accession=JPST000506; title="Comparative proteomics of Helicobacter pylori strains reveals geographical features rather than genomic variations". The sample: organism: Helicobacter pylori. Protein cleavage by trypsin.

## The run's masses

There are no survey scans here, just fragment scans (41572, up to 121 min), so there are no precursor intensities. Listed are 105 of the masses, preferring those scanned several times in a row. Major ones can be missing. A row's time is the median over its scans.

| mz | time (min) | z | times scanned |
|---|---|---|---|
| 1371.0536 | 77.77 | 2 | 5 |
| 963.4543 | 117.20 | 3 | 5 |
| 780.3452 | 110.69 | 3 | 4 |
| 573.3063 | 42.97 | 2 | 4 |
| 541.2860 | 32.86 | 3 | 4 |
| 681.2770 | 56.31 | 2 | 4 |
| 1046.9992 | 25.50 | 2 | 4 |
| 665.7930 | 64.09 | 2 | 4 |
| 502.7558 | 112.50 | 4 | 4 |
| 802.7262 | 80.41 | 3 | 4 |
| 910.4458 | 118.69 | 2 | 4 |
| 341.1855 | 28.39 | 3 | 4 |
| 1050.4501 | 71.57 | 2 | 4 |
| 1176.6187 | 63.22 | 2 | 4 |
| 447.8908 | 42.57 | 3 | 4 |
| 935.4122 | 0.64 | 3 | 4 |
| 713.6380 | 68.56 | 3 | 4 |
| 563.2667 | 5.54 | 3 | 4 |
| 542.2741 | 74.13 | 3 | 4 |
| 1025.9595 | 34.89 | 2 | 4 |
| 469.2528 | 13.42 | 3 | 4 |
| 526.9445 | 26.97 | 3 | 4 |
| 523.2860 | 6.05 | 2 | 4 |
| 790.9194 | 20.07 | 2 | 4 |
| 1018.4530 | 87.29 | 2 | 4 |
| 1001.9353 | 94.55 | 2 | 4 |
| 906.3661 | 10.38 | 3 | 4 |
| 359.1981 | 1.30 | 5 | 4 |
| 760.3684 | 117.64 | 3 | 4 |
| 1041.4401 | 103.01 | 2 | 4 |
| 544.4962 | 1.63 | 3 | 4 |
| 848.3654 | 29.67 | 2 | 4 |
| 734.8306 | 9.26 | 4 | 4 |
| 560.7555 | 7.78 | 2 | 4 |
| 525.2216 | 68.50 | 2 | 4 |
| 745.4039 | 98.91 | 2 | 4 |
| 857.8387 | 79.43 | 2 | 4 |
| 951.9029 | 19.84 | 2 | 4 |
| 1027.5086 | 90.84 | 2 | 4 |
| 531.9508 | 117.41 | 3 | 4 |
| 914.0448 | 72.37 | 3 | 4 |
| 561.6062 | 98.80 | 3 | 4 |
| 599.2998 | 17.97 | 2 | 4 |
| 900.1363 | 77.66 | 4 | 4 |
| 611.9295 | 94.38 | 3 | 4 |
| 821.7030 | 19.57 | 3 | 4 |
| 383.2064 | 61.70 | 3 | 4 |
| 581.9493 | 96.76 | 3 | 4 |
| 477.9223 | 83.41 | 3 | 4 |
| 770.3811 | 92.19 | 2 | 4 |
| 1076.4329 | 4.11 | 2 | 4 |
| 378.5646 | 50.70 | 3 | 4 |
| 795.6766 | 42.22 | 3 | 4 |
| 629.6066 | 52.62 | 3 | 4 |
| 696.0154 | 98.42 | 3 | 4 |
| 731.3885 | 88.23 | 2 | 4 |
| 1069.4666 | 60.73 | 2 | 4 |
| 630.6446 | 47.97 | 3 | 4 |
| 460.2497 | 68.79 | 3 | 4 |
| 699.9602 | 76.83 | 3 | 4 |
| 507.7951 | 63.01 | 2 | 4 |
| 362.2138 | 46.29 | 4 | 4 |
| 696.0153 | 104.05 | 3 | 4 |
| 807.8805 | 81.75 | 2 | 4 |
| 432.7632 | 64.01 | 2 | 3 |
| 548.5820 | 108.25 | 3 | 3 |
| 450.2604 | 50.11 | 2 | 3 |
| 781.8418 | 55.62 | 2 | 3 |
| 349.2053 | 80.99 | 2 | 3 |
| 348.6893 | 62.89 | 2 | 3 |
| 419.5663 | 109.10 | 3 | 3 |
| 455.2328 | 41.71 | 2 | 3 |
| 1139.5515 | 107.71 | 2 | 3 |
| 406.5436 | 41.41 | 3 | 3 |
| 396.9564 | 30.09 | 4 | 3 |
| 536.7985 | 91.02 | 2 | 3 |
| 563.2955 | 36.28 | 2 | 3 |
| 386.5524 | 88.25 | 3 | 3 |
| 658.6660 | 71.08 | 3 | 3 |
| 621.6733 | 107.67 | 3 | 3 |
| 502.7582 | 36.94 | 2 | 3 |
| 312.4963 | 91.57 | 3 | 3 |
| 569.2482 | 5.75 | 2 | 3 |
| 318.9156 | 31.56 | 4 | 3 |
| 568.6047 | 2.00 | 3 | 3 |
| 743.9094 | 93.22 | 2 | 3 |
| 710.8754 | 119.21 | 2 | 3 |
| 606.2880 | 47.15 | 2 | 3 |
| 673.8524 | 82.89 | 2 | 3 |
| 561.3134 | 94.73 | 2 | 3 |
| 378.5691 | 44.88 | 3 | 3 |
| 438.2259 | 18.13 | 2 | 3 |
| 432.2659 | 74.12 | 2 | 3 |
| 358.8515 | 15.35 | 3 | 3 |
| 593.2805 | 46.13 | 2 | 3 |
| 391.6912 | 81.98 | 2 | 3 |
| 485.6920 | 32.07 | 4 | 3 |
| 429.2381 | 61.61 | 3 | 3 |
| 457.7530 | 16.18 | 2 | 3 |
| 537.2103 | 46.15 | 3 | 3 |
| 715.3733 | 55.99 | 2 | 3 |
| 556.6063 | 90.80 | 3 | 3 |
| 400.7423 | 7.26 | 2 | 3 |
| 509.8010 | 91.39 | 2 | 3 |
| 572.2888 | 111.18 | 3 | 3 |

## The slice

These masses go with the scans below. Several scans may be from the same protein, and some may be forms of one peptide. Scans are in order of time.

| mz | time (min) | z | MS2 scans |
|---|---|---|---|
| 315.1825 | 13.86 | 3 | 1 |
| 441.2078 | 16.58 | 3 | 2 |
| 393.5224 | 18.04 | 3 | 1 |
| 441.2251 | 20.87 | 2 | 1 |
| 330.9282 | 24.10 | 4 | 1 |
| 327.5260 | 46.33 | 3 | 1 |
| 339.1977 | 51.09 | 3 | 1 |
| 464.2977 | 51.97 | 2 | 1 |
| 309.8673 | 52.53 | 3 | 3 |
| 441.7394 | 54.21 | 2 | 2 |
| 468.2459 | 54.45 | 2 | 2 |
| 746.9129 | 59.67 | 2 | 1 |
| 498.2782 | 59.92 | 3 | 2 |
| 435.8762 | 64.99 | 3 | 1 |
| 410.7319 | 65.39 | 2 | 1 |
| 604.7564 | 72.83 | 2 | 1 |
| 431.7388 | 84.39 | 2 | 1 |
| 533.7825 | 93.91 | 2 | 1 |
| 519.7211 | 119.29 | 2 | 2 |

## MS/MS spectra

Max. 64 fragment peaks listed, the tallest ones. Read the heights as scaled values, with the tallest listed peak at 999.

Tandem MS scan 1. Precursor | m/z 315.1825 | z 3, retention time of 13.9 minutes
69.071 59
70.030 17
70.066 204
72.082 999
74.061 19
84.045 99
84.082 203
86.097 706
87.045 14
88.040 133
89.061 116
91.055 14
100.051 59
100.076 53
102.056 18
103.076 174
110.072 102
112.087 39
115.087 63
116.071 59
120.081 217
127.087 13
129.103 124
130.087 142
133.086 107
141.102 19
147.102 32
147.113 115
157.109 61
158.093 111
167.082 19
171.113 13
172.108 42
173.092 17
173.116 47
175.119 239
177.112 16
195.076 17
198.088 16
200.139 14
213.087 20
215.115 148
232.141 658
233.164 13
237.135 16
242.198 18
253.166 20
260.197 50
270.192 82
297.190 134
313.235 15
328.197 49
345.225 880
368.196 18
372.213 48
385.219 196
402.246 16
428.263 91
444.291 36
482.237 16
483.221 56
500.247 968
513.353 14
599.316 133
Sequence: RIDDVIGR
Certainty: 99%
From: Phosphoglucosamine mutase (glmM, P25177)
Fragment assignments: 72.08: imm. V | 500.25: b4 | 345.23: y3 | 86.10: imm. L/I | 232.14: y2 | 175.12: y1 | 385.22: b3 | 215.12: y2-NH3 | 599.32: b5 | 88.04: imm. D | 158.09: y1-NH3 | 270.19: b2 | 157.11: y1-H2O | 483.22: b4-NH3 | 328.20: y3-NH3 | 173.12: y3²⁺ | 112.09: imm. R-NH3 | 444.29: y4 | 253.17: b2-NH3 | 368.20: b3-NH3 | 242.20: a2 | 482.24: b4-H2O | 127.09: b2-NH3²⁺ | 171.11: internal IG

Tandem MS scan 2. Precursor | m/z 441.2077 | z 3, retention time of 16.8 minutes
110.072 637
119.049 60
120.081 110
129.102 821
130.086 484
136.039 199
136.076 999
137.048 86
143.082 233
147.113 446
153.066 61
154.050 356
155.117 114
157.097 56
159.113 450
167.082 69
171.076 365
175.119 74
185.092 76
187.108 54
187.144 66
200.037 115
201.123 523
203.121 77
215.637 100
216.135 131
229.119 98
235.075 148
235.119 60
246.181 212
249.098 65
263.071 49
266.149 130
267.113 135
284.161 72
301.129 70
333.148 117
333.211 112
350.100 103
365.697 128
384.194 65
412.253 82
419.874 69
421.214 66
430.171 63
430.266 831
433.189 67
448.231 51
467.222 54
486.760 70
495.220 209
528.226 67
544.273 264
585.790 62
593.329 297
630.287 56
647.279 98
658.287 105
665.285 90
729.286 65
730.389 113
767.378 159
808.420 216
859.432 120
Sequence: SM(+15.99)DIEHYPSVK
Certainty: 99%
From: Lipoprotein (HGK51_00405, A0ABD7CBN2)
Fragment assignments: 136.08: imm. Y | 430.27: y4 | 129.10: y1-H2O | 110.07: imm. H | 201.12: internal DI-CO | 130.09: y1-NH3 | 159.11: internal SV-CO | 147.11: y1 | 171.08: b2-CH4SO | 593.33: y5 | 544.27: y9²⁺ | 246.18: y2 | 495.22: internal DIEH | 235.08: b2 | 266.15: internal PSV-H2O | 365.70: y6²⁺ | 859.43: y7 | 730.39: y6 | 333.21: y3 | 350.10: b3 | 215.64: y4²⁺ | 229.12: internal DI | 665.29: b6-CH4SO | 412.25: y4-H2O | 185.09: internal PS | 284.16: internal PSV | 486.76: y8²⁺ | 301.13: internal HY | 419.87: parent-CH4SO³⁺ | 167.08: internal PS-H2O | 528.23: b5-CH4SO | 421.21: y7-H2O²⁺ | 729.29: b6 | 430.17: internal EHY | 157.10: internal PS-CO | 187.11: internal SV | 263.07: internal M(+15.99)D

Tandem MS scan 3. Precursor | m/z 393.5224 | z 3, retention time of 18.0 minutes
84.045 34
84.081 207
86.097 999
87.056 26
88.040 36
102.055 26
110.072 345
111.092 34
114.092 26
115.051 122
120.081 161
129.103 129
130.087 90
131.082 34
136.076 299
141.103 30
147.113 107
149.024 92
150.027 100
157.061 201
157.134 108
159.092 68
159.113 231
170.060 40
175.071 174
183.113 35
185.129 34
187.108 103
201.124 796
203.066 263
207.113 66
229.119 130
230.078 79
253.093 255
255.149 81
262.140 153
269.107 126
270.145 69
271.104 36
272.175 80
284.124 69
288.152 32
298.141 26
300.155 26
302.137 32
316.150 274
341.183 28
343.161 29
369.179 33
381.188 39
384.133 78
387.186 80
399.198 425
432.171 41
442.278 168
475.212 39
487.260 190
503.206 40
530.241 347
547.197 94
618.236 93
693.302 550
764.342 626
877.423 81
Sequence: VSDLAYMHDK
Certainty: 99%
From: Lipoprotein (HGK51_00405, A0ABD7CBN2)
Fragment assignments: 86.10: imm. L/I | 201.12: internal DL-CO | 764.34: y6 | 693.30: y5 | 399.20: y3 | 530.24: y4 | 110.07: imm. H | 136.08: imm. Y | 316.15: internal SDL | 203.07: internal SD | 253.09: internal HD | 159.11: a2 | 84.08: imm. K-NH3 | 175.07: internal SD-CO | 262.14: y2 | 229.12: internal DL | 129.10: y1-H2O | 269.11: internal MH | 157.13: internal LA-CO | 147.11: y1 | 187.11: b2 | 547.20: internal YMHD | 130.09: y1-NH3 | 877.42: y7 | 387.19: internal SDLA | 384.13: internal MHD | 284.12: b3-H2O | 432.17: internal YMH | 503.21: internal AYMH | 381.19: y3-H2O | 88.04: imm. D | 185.13: internal LA | 302.14: b3 | 298.14: internal SDL-H2O | 300.16: internal DLA

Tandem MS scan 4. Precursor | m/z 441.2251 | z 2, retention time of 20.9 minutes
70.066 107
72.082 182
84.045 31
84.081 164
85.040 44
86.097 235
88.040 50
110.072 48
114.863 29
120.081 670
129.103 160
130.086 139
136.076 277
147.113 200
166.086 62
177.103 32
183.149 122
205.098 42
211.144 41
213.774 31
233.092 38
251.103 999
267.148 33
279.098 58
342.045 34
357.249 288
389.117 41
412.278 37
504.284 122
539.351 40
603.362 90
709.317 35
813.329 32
Sequence: DYVM(+15.99)PIK
Certainty: 98%
From: Lipoprotein (HGK51_00405, A0ABD7CBN2)
Fragment assignments: 251.10: a2 | 357.25: y3 | 136.08: imm. Y | 86.10: imm. L/I | 147.11: y1 | 72.08: imm. V | 84.08: imm. K-NH3 | 129.10: y1-H2O | 130.09: y1-NH3 | 504.28: y4 | 183.15: internal PI-CO | 70.07: imm. P | 603.36: y5 | 279.10: b2 | 88.04: a1 | 211.14: internal PI

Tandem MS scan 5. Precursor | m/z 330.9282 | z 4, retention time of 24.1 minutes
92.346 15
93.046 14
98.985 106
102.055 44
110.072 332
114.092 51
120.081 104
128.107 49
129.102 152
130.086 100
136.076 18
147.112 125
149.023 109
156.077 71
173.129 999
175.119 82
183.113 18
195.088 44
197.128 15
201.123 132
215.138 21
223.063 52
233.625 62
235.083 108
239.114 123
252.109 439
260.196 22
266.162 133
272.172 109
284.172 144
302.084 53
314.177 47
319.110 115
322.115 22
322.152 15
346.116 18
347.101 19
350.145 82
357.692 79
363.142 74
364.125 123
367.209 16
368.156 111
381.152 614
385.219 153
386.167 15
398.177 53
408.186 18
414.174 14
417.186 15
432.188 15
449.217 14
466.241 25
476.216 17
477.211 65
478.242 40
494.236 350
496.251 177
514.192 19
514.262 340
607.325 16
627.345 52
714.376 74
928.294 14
Sequence: NHEILSLETHK
Certainty: 99%
From: Bifunctional diaminohydroxyphosphoribosylaminopyrimidine deaminase/5-amino-6-(5-phosphoribosylamino)uracil reductase (HG562_07470, A0AAE7P6B4)
Fragment assignments: 173.13: internal LS-CO | 381.15: b3 | 252.11: b2 | 494.24: b4 | 514.26: y4 | 110.07: imm. H | 496.25: y4-H2O | 385.22: y3 | 129.10: y1-H2O | 284.17: y2 | 266.16: y2-H2O | 201.12: internal LS | 147.11: y1 | 239.11: internal TH | 364.13: b3-NH3 | 368.16: internal ETH | 235.08: b2-NH3 | 130.09: y1-NH3 | 350.15: internal ETH-H2O | 357.69: y6²⁺ | 714.38: y6 | 363.14: b3-H2O | 477.21: b4-NH3 | 627.35: y5 | 314.18: y5²⁺ | 102.06: imm. E | 466.24: a4 | 183.11: internal LS-H2O | 607.33: b5 | 367.21: y3-H2O

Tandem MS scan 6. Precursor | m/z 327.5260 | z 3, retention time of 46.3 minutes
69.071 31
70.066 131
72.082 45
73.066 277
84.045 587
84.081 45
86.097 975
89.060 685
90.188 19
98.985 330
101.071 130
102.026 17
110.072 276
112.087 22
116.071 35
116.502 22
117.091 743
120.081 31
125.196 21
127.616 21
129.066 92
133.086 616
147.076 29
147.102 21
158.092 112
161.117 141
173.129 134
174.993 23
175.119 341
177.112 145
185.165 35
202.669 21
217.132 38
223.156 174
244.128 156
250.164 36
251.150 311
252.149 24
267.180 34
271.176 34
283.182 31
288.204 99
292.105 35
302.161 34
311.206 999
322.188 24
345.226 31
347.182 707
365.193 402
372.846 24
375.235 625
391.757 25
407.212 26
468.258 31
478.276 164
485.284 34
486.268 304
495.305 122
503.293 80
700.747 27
Sequence: HLNLQSLR
Certainty: 99%
From: Phosphoglucosamine mutase (glmM, P25177)
Fragment assignments: 86.10: imm. L/I | 347.18: b6²⁺ | 375.24: y3 | 84.05: imm. Q-NH3 | 365.19: b3 | 175.12: y1 | 251.15: b2 | 486.27: y4-NH3 | 110.07: imm. H | 223.16: a2 | 478.28: b4 | 101.07: imm. Q | 158.09: y1-NH3 | 288.20: y2 | 503.29: y4 | 271.18: y2-NH3 | 485.28: y4-H2O | 252.15: y4²⁺ | 112.09: imm. R-NH3

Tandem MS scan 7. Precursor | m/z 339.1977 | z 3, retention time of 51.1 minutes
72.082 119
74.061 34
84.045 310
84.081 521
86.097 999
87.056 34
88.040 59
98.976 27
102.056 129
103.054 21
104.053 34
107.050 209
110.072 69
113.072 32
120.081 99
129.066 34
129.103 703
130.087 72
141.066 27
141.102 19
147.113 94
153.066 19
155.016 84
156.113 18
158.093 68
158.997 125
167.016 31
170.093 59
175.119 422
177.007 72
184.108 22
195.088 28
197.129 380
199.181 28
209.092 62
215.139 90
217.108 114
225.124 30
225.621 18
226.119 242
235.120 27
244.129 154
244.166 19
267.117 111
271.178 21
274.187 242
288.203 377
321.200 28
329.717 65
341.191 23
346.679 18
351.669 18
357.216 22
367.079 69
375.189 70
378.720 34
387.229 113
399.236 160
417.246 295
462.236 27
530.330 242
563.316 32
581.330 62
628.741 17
Sequence: ELDKLEIR
Certainty: 99%
From: Phosphoglucosamine mutase (glmM, P25177)
Fragment assignments: 86.10: imm. L/I | 84.08: imm. K-NH3 | 175.12: y1 | 288.20: y2 | 84.05: imm. E-H2O | 417.25: y3 | 530.33: y4 | 399.24: y3-H2O | 244.13: internal DK | 102.06: a1 | 387.23: y6²⁺ | 215.14: a2 | 158.09: y1-NH3 | 329.72: y5²⁺ | 581.33: b5-H2O | 88.04: imm. D | 378.72: y6-NH3²⁺ | 225.12: b2-H2O | 321.20: y5-NH3²⁺ | 235.12: b4-NH3²⁺ | 357.22: internal LDK | 271.18: y2-NH3

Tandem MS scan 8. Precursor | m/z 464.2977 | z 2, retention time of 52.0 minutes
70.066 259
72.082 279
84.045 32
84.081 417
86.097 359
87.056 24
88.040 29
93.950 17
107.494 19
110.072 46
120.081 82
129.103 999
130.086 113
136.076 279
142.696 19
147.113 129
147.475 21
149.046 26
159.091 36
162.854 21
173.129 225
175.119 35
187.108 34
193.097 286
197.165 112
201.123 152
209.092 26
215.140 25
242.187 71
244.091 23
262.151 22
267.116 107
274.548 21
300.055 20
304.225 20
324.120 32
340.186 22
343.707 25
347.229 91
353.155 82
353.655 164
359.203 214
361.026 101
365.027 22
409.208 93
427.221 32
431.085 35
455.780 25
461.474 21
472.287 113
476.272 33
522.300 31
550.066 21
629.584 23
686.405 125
Sequence: KLPLESLK
Certainty: 95%
From: a variant or close relative of Phosphoglucosamine mutase (glmM, P25177)
Fragment assignments: 129.10: y1-H2O | 84.08: imm. K-NH3 | 86.10: imm. L/I | 70.07: imm. P | 147.11: y1 | 686.41: y6 | 130.09: y1-NH3 | 347.23: y3 | 242.19: b2 | 476.27: y4 | 427.22: internal PLES | 84.05: imm. E-H2O | 455.78: parent-NH3²⁺ | 343.71: y6²⁺ | 340.19: internal PLE

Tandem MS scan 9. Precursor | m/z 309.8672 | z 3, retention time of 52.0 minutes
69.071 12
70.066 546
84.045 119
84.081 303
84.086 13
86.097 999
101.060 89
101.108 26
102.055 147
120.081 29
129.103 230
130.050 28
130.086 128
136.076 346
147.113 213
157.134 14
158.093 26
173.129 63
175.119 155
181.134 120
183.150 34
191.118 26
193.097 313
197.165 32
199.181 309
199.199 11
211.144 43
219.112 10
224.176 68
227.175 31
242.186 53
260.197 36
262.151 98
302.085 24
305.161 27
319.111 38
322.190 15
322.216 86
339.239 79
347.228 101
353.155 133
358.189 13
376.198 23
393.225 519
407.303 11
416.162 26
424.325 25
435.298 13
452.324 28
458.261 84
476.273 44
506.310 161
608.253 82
Same neutral mass as scan 8, in a different charge state and at about the same time. Shared peaks include that scan's b2, y1, y3 and y4.
Sequence: KLPLESLK
Certainty: 99%
From: a variant or close relative of Phosphoglucosamine mutase (glmM, P25177)
Fragment assignments: 86.10: imm. L/I | 70.07: imm. P | 84.08: imm. K-NH3 | 129.10: y1-H2O | 147.11: y1 | 102.06: imm. E | 130.09: y1-NH3 | 84.05: imm. E-H2O | 347.23: y3 | 322.22: b3-NH3 | 458.26: y4-H2O | 339.24: b3 | 224.18: b2-H2O | 242.19: b2 | 476.27: y4 | 211.14: internal LP | 260.20: y2 | 183.15: internal LP-CO | 452.32: b4 | 101.11: a1 | 424.33: a4 | 435.30: b4-NH3

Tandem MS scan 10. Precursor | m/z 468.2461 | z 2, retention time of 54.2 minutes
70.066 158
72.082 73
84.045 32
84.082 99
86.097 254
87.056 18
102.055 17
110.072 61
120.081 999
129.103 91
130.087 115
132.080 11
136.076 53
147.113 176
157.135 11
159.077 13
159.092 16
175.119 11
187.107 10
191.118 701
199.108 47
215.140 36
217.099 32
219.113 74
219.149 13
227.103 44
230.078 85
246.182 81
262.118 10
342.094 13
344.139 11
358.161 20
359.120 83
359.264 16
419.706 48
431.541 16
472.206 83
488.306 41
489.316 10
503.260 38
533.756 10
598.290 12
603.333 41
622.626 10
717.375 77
Sequence: AFNDELVK
Certainty: 99%
From: a variant or close relative of Lipoprotein (HGK51_00405, A0ABD7CBN2)
Fragment assignments: 120.08: imm. F | 191.12: a2 | 86.10: imm. L/I | 147.11: y1 | 130.09: y1-NH3 | 84.08: imm. K-NH3 | 129.10: y1-H2O | 230.08: internal ND | 359.12: internal NDE | 472.21: internal NDEL | 246.18: y2 | 717.38: y6 | 219.11: b2 | 72.08: imm. V | 603.33: y5 | 488.31: y4 | 84.05: imm. E-H2O | 358.16: internal DEL | 87.06: imm. N | 102.06: imm. E | 359.26: y3 | 262.12: internal FN

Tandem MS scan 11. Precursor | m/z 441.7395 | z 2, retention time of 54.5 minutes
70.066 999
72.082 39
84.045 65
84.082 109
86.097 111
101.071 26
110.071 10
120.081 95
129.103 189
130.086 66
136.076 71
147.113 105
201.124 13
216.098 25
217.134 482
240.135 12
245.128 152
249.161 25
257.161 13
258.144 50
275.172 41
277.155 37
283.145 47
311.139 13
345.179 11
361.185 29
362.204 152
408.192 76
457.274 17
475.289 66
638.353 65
Sequence: PFYLSQK
Certainty: 99%
From: Lipoprotein (HGK51_00405, A0ABD7CBN2)
Fragment assignments: 70.07: imm. P | 217.13: a2 | 129.10: y1-H2O | 362.20: y3 | 245.13: b2 | 86.10: imm. L/I | 84.08: imm. K-NH3 | 147.11: y1 | 120.08: imm. F | 408.19: b3 | 136.08: imm. Y | 475.29: y4 | 130.09: y1-NH3 | 638.35: y5 | 84.05: imm. Q-NH3 | 258.14: y2-NH3 | 283.15: internal FY-CO | 275.17: y2 | 277.16: internal YL | 101.07: imm. Q | 216.10: internal SQ | 249.16: internal YL-CO | 457.27: y4-H2O | 257.16: y2-H2O | 311.14: internal FY | 201.12: internal LS | 345.18: y3-NH3

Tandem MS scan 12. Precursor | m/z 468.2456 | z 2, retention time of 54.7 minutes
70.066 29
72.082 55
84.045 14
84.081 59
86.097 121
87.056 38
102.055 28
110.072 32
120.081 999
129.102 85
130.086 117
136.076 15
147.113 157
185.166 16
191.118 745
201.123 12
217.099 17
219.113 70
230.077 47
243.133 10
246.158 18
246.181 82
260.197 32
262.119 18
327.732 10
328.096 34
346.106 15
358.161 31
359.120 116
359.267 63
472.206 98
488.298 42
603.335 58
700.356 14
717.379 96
Same precursor as scan 10. Shared peaks include scan 10's b2, y1, y2, y3, y5 and y6.
Sequence: AFNDELVK
Certainty: 99%
From: a variant or close relative of Lipoprotein (HGK51_00405, A0ABD7CBN2)
Fragment assignments: 120.08: imm. F | 191.12: a2 | 147.11: y1 | 86.10: imm. L/I | 130.09: y1-NH3 | 359.12: internal NDE | 472.21: internal NDEL | 717.38: y6 | 129.10: y1-H2O | 246.18: y2 | 219.11: b2 | 359.27: y3 | 84.08: imm. K-NH3 | 603.34: y5 | 72.08: imm. V | 230.08: internal ND | 87.06: imm. N | 358.16: internal DEL | 102.06: imm. E | 262.12: internal FN | 700.36: y6-NH3 | 84.05: imm. E-H2O | 243.13: internal EL

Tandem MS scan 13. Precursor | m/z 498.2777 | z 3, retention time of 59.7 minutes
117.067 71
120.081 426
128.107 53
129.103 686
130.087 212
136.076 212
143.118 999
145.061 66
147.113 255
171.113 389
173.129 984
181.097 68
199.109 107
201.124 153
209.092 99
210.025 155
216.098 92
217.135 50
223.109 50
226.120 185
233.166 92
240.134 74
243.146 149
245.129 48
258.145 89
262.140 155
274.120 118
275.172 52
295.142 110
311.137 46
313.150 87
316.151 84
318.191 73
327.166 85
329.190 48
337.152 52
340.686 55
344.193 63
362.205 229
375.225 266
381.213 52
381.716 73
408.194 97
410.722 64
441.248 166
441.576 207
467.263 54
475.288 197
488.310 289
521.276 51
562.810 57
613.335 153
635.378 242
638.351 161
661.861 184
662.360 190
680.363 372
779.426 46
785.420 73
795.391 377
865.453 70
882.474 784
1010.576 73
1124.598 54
Against scan 11, this peptide measures about 610.35 Da heavier. Recurring here: scan 11's y1, y2, y3, y4 and y5.
Sequence: AVPTNKPFYLSQK
Certainty: 99%
From: Lipoprotein (HGK51_00405, A0ABD7CBN2)
Fragment assignments: 143.12: a2 | 173.13: internal LS-CO | 882.47: y7 | 129.10: y1-H2O | 120.08: imm. F | 171.11: b2 | 147.11: y1 | 362.21: y3 | 136.08: imm. Y | 130.09: y1-NH3 | 441.58: y11³⁺ | 475.29: y4 | 662.36: y11²⁺+i | 661.86: y11²⁺ | 441.25: internal PTNK | 638.35: y5 | 201.12: internal LS | 613.34: y10²⁺ | 243.15: internal NK | 295.14: internal PTN-H2O | 199.11: internal PT | 408.19: internal PFY | 216.10: internal TN | 258.15: y2-NH3 | 313.15: internal PTN | 785.42: y6 | 1010.58: y8 | 865.45: y7-NH3 | 181.10: internal PT-H2O | 344.19: y3-H2O | 562.81: y9²⁺ | 275.17: y2 | 521.28: internal PFYL | 217.14: internal PF-CO | 245.13: internal PF

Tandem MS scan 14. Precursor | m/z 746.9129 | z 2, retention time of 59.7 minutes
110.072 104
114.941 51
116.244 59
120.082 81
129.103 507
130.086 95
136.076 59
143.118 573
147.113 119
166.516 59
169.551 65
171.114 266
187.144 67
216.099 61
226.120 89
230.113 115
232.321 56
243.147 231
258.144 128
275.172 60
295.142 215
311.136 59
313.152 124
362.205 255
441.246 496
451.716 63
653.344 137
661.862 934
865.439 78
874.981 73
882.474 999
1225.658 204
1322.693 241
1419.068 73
Same neutral mass as scan 13, in a different charge state and at about the same time. Shared peaks include that scan's b2, y1, y2, y3, y7 and y11²⁺.
Sequence: AVPTNKPFYLSQK
Certainty: 99%
From: Lipoprotein (HGK51_00405, A0ABD7CBN2)
Fragment assignments: 882.47: y7 | 661.86: y11²⁺ | 143.12: a2 | 129.10: y1-H2O | 441.25: internal PTNK | 171.11: b2 | 362.21: y3 | 243.15: internal NK | 295.14: internal PTN-H2O | 1225.66: y10 | 653.34: y11-NH3²⁺ | 258.14: y2-NH3 | 313.15: internal PTN | 147.11: y1 | 130.09: y1-NH3 | 120.08: imm. F | 865.44: y7-NH3 | 216.10: internal TN | 275.17: y2 | 136.08: imm. Y

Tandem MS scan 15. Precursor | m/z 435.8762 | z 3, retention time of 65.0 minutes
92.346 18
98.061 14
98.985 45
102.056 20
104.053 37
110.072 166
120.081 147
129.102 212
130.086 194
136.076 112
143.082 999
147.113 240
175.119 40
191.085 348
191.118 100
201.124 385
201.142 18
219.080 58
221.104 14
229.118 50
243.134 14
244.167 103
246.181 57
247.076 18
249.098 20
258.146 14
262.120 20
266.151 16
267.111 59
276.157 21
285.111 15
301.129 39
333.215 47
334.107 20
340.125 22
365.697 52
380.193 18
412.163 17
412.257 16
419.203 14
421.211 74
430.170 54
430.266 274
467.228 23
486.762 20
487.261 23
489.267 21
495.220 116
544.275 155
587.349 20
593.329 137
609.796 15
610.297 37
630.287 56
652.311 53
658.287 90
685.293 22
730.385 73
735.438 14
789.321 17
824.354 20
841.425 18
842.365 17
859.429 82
Relative to scan 2, this peptide measures about 15.99 Da lighter. Shared peaks include scan 2's y3, y4, y5, y6, y6²⁺, y7, y8²⁺ and y9²⁺. Shifted by that mass: scan 2's b2 to 219.08, b3 to 334.11.
Sequence: SMDIEHYPSVK
Certainty: 99%
From: Lipoprotein (HGK51_00405, A0ABD7CBN2)
Fragment assignments: 201.12: internal DI-CO | 191.09: a2 | 430.27: y4 | 147.11: y1 | 129.10: y1-H2O | 130.09: y1-NH3 | 110.07: imm. H | 544.28: y9²⁺ | 593.33: y5 | 495.22: internal DIEH | 136.08: imm. Y | 859.43: y7 | 421.21: y7-H2O²⁺ | 730.39: y6 | 267.11: internal EH | 219.08: b2 | 246.18: y2 | 430.17: internal EHY | 365.70: y6²⁺ | 229.12: internal DI | 333.22: y3 | 301.13: internal HY | 104.05: imm. M | 487.26: y8²⁺+i | 102.06: imm. E | 249.10: internal EH-H2O | 486.76: y8²⁺ | 334.11: b3 | 841.43: y7-H2O | 247.08: internal MD | 380.19: internal IEH | 412.16: internal EHY-H2O | 412.26: y4-H2O | 609.80: y10²⁺ | 243.13: internal IE

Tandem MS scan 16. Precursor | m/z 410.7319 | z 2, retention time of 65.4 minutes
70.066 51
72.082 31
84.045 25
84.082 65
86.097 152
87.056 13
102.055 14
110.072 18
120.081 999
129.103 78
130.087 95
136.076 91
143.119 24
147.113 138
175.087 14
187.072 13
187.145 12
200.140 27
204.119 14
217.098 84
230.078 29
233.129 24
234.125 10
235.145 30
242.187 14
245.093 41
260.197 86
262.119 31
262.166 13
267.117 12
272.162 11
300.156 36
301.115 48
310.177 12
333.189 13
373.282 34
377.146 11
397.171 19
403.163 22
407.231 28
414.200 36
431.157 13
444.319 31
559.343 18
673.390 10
Sequence: FNDALIK
Certainty: 75%
Runners-up: FNDALLK [20%]
I/L variants: identical fragment masses.
From: a variant or close relative of Lipoprotein (HGK51_00405, A0ABD7CBN2)
Fragment assignments (top candidate): 120.08: imm. F | 86.10: imm. L/I | 147.11: y1 | 130.09: y1-NH3 | 260.20: y2 | 129.10: y1-H2O | 84.08: imm. K-NH3 | 301.12: internal NDA | 245.09: b2-NH3 | 300.16: internal DAL | 414.20: internal NDAL | 373.28: y3 | 262.12: b2 | 444.32: y4 | 230.08: internal ND | 559.34: y5 | 242.19: y2-H2O | 187.07: internal DA | 87.06: imm. N | 431.16: b4-NH3 | 377.15: b3 | 673.39: y6 | 234.13: a2

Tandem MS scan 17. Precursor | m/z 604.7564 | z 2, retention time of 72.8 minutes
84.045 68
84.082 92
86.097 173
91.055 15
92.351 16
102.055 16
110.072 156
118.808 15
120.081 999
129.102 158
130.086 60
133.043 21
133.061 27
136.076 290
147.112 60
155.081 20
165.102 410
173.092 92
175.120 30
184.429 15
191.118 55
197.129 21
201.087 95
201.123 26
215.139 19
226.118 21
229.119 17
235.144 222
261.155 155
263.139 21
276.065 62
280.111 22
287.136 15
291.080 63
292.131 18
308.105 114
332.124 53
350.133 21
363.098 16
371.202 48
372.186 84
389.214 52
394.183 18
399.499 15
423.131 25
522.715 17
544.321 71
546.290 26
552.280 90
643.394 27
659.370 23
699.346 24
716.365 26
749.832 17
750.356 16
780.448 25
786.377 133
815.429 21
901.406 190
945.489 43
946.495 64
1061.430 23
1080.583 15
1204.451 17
Sequence: FC(+57.02)DSFYQNK
Certainty: 99%
From: Bifunctional diaminohydroxyphosphoribosylaminopyrimidine deaminase/5-amino-6-(5-phosphoribosylamino)uracil reductase (HG562_07470, A0AAE7P6B4)
Fragment assignments: 120.08: imm. F | 136.08: imm. Y | 901.41: y7 | 129.10: y1-H2O | 261.16: y2 | 786.38: y6 | 308.11: b2 | 84.08: imm. K-NH3 | 552.28: y4 | 372.19: y3-NH3 | 84.05: imm. Q-NH3 | 276.07: internal C(+57.02)D | 130.09: y1-NH3 | 147.11: y1 | 332.12: internal DSF-H2O | 389.21: y3 | 371.20: y3-H2O | 423.13: b3 | 699.35: y5 | 1061.43: y8 | 280.11: a2 | 350.13: internal DSF | 133.04: imm. C(cam) | 292.13: internal YQ | 522.72: y8-NH3²⁺ | 363.10: internal C(+57.02)DS

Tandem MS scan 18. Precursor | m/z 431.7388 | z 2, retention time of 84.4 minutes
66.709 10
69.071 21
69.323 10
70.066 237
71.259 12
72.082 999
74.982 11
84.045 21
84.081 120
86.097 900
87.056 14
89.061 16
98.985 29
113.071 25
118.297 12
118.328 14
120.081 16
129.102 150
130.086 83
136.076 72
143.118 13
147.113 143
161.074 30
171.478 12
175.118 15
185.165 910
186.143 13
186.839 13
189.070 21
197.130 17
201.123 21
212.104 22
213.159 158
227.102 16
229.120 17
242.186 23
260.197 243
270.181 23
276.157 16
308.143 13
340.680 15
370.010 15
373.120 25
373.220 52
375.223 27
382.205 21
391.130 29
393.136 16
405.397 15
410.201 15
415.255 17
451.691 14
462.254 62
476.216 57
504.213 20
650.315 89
Sequence: VLGMSDLK
Certainty: 99%
From: Lipoprotein (HGK51_00405, A0ABD7CBN2)
Fragment assignments: 72.08: imm. V | 185.17: a2 | 86.10: imm. L/I | 260.20: y2 | 213.16: b2 | 129.10: y1-H2O | 147.11: y1 | 84.08: imm. K-NH3 | 650.32: y6 | 130.09: y1-NH3 | 462.25: y4 | 161.07: internal GM-CO | 391.13: internal GMSD | 375.22: y3 | 242.19: a3 | 270.18: b3 | 201.12: internal DL-CO | 189.07: internal GM | 382.21: y7²⁺ | 229.12: internal DL

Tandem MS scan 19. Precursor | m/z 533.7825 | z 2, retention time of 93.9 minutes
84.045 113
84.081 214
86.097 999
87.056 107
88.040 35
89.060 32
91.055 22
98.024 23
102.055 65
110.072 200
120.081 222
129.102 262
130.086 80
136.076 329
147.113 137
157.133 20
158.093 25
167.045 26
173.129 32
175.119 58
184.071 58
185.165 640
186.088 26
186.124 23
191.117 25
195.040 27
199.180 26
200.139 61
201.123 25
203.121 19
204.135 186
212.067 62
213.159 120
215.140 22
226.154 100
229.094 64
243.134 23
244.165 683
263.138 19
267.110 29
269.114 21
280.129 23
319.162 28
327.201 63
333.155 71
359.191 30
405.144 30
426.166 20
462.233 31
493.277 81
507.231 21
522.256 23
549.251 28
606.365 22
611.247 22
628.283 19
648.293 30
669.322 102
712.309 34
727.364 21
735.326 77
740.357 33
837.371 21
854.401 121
Sequence: LVNAFYDPK
Certainty: 99%
From: Bifunctional diaminohydroxyphosphoribosylaminopyrimidine deaminase/5-amino-6-(5-phosphoribosylamino)uracil reductase (HG562_07470, A0AAE7P6B4)
Fragment assignments: 86.10: imm. L/I | 244.17: y2 | 185.17: a2 | 136.08: imm. Y | 129.10: y1-H2O | 120.08: imm. F | 84.08: imm. K-NH3 | 147.11: y1 | 854.40: y7 | 213.16: b2 | 87.06: imm. N | 669.32: y5 | 226.15: y2-H2O | 130.09: y1-NH3 | 333.16: internal NAF | 327.20: b3 | 88.04: imm. D | 740.36: y6 | 359.19: y3 | 186.09: internal NA | 158.09: internal NA-CO | 522.26: y4 | 837.37: y7-NH3 | 426.17: internal FYD

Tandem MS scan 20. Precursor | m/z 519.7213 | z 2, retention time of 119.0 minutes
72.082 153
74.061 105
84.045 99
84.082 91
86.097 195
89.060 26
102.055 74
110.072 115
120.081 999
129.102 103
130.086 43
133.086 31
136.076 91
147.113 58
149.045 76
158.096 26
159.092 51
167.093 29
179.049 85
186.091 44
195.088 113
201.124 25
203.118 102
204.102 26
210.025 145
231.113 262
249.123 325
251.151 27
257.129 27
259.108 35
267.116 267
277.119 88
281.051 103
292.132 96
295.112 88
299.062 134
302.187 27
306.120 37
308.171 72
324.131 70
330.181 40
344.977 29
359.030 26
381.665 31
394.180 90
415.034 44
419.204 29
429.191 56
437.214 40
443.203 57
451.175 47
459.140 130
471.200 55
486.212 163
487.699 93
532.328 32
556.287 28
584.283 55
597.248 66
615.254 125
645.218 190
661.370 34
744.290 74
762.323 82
Sequence: EFFEGHLC(+57.02)
Certainty: 99%
From: Phosphoglucosamine mutase (glmM, P25177)
Fragment assignments: 120.08: imm. F | 249.12: a2 | 86.10: imm. L/I | 486.21: y4 | 615.25: y5 | 110.07: imm. H | 195.09: internal GH | 84.05: imm. E-H2O | 292.13: y2 | 277.12: b2 | 179.05: y1 | 762.32: y6 | 102.06: a1 | 308.17: internal GHL | 324.13: internal EGH | 597.25: y5-H2O | 429.19: y3 | 471.20: internal FEGH | 437.21: internal EGHL | 306.12: internal EGH-H2O | 259.11: b2-H2O | 381.67: y6²⁺ | 167.09: internal GH-CO | 251.15: internal HL

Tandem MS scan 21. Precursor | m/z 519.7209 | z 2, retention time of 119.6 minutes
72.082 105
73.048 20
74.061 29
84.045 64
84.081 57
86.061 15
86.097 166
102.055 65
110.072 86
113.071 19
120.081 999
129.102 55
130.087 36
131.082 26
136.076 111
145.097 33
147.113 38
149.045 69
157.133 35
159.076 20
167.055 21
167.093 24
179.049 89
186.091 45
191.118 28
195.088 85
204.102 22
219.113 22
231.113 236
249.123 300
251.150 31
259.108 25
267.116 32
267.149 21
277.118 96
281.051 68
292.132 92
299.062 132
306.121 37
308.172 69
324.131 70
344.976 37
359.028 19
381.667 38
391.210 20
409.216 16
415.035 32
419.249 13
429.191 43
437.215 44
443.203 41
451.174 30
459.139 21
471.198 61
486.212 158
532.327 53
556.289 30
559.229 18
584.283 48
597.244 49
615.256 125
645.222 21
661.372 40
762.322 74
The same precursor as scan 20. The peaks in common include that scan's b2, y1, y2, y3, y4, y5, y6 and y6²⁺.
Sequence: EFFEGHLC(+57.02)
Certainty: 99%
From: Phosphoglucosamine mutase (glmM, P25177)
Fragment assignments: 120.08: imm. F | 249.12: a2 | 86.10: imm. L/I | 486.21: y4 | 615.26: y5 | 277.12: b2 | 292.13: y2 | 179.05: y1 | 110.07: imm. H | 195.09: internal GH | 762.32: y6 | 324.13: internal EGH | 308.17: internal GHL | 102.06: a1 | 84.05: imm. E-H2O | 471.20: internal FEGH | 597.24: y5-H2O | 437.22: internal EGHL | 429.19: y3 | 381.67: y6²⁺ | 306.12: internal EGH-H2O | 251.15: internal HL | 259.11: b2-H2O | 167.09: internal GH-CO

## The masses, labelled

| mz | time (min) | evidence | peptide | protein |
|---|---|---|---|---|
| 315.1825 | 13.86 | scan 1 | RIDDVIGR | glmM |
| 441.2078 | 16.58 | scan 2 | SM(+15.99)DIEHYPSVK | Lipoprotein (A0ABD7CBN2) |
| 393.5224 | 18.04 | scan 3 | VSDLAYMHDK | Lipoprotein (A0ABD7CBN2) |
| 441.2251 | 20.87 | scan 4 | DYVM(+15.99)PIK | Lipoprotein (A0ABD7CBN2) |
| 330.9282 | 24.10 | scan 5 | NHEILSLETHK | Bifunctional diaminohydroxyphosphoribosylaminopyrimidine deaminase/5-amino-6-(5-phosphoribosylamino)uracil reductase (A0AAE7P6B4) |
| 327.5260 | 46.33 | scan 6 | HLNLQSLR | glmM |
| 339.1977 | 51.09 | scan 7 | ELDKLEIR | glmM |
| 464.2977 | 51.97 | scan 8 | KLPLESLK | a variant or close relative of glmM |
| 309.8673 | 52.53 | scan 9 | KLPLESLK | a variant or close relative of glmM |
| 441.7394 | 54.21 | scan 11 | PFYLSQK | Lipoprotein (A0ABD7CBN2) |
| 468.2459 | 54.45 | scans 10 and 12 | AFNDELVK | a variant or close relative of Lipoprotein (A0ABD7CBN2) |
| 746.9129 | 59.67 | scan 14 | AVPTNKPFYLSQK | Lipoprotein (A0ABD7CBN2) |
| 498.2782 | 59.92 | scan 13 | AVPTNKPFYLSQK | Lipoprotein (A0ABD7CBN2) |
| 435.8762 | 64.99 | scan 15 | SMDIEHYPSVK | Lipoprotein (A0ABD7CBN2) |
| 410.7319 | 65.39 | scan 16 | FNDALIK (I or L uncertain) | a variant or close relative of Lipoprotein (A0ABD7CBN2) |
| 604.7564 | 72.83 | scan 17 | FC(+57.02)DSFYQNK | Bifunctional diaminohydroxyphosphoribosylaminopyrimidine deaminase/5-amino-6-(5-phosphoribosylamino)uracil reductase (A0AAE7P6B4) |
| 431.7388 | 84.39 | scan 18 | VLGMSDLK | Lipoprotein (A0ABD7CBN2) |
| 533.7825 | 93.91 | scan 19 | LVNAFYDPK | Bifunctional diaminohydroxyphosphoribosylaminopyrimidine deaminase/5-amino-6-(5-phosphoribosylamino)uracil reductase (A0AAE7P6B4) |
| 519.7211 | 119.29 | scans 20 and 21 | EFFEGHLC(+57.02) | glmM |

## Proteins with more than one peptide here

- Scans 1, 6, 7, 8, 9, 20 and 21: 5 peptides of Phosphoglucosamine mutase (glmM, P25177) or of its close relatives.
- Scans 2, 3, 4, 10, 11, 12, 13, 14, 15, 16 and 18: 8 peptides of Lipoprotein (HGK51_00405, A0ABD7CBN2) or of its close relatives.
- Scans 5, 17 and 19: 3 peptides of Bifunctional diaminohydroxyphosphoribosylaminopyrimidine deaminase/5-amino-6-(5-phosphoribosylamino)uracil reductase (HG562_07470, A0AAE7P6B4). These scans cover residues 36-46, 232-240 and 265-273 of its 344 residues.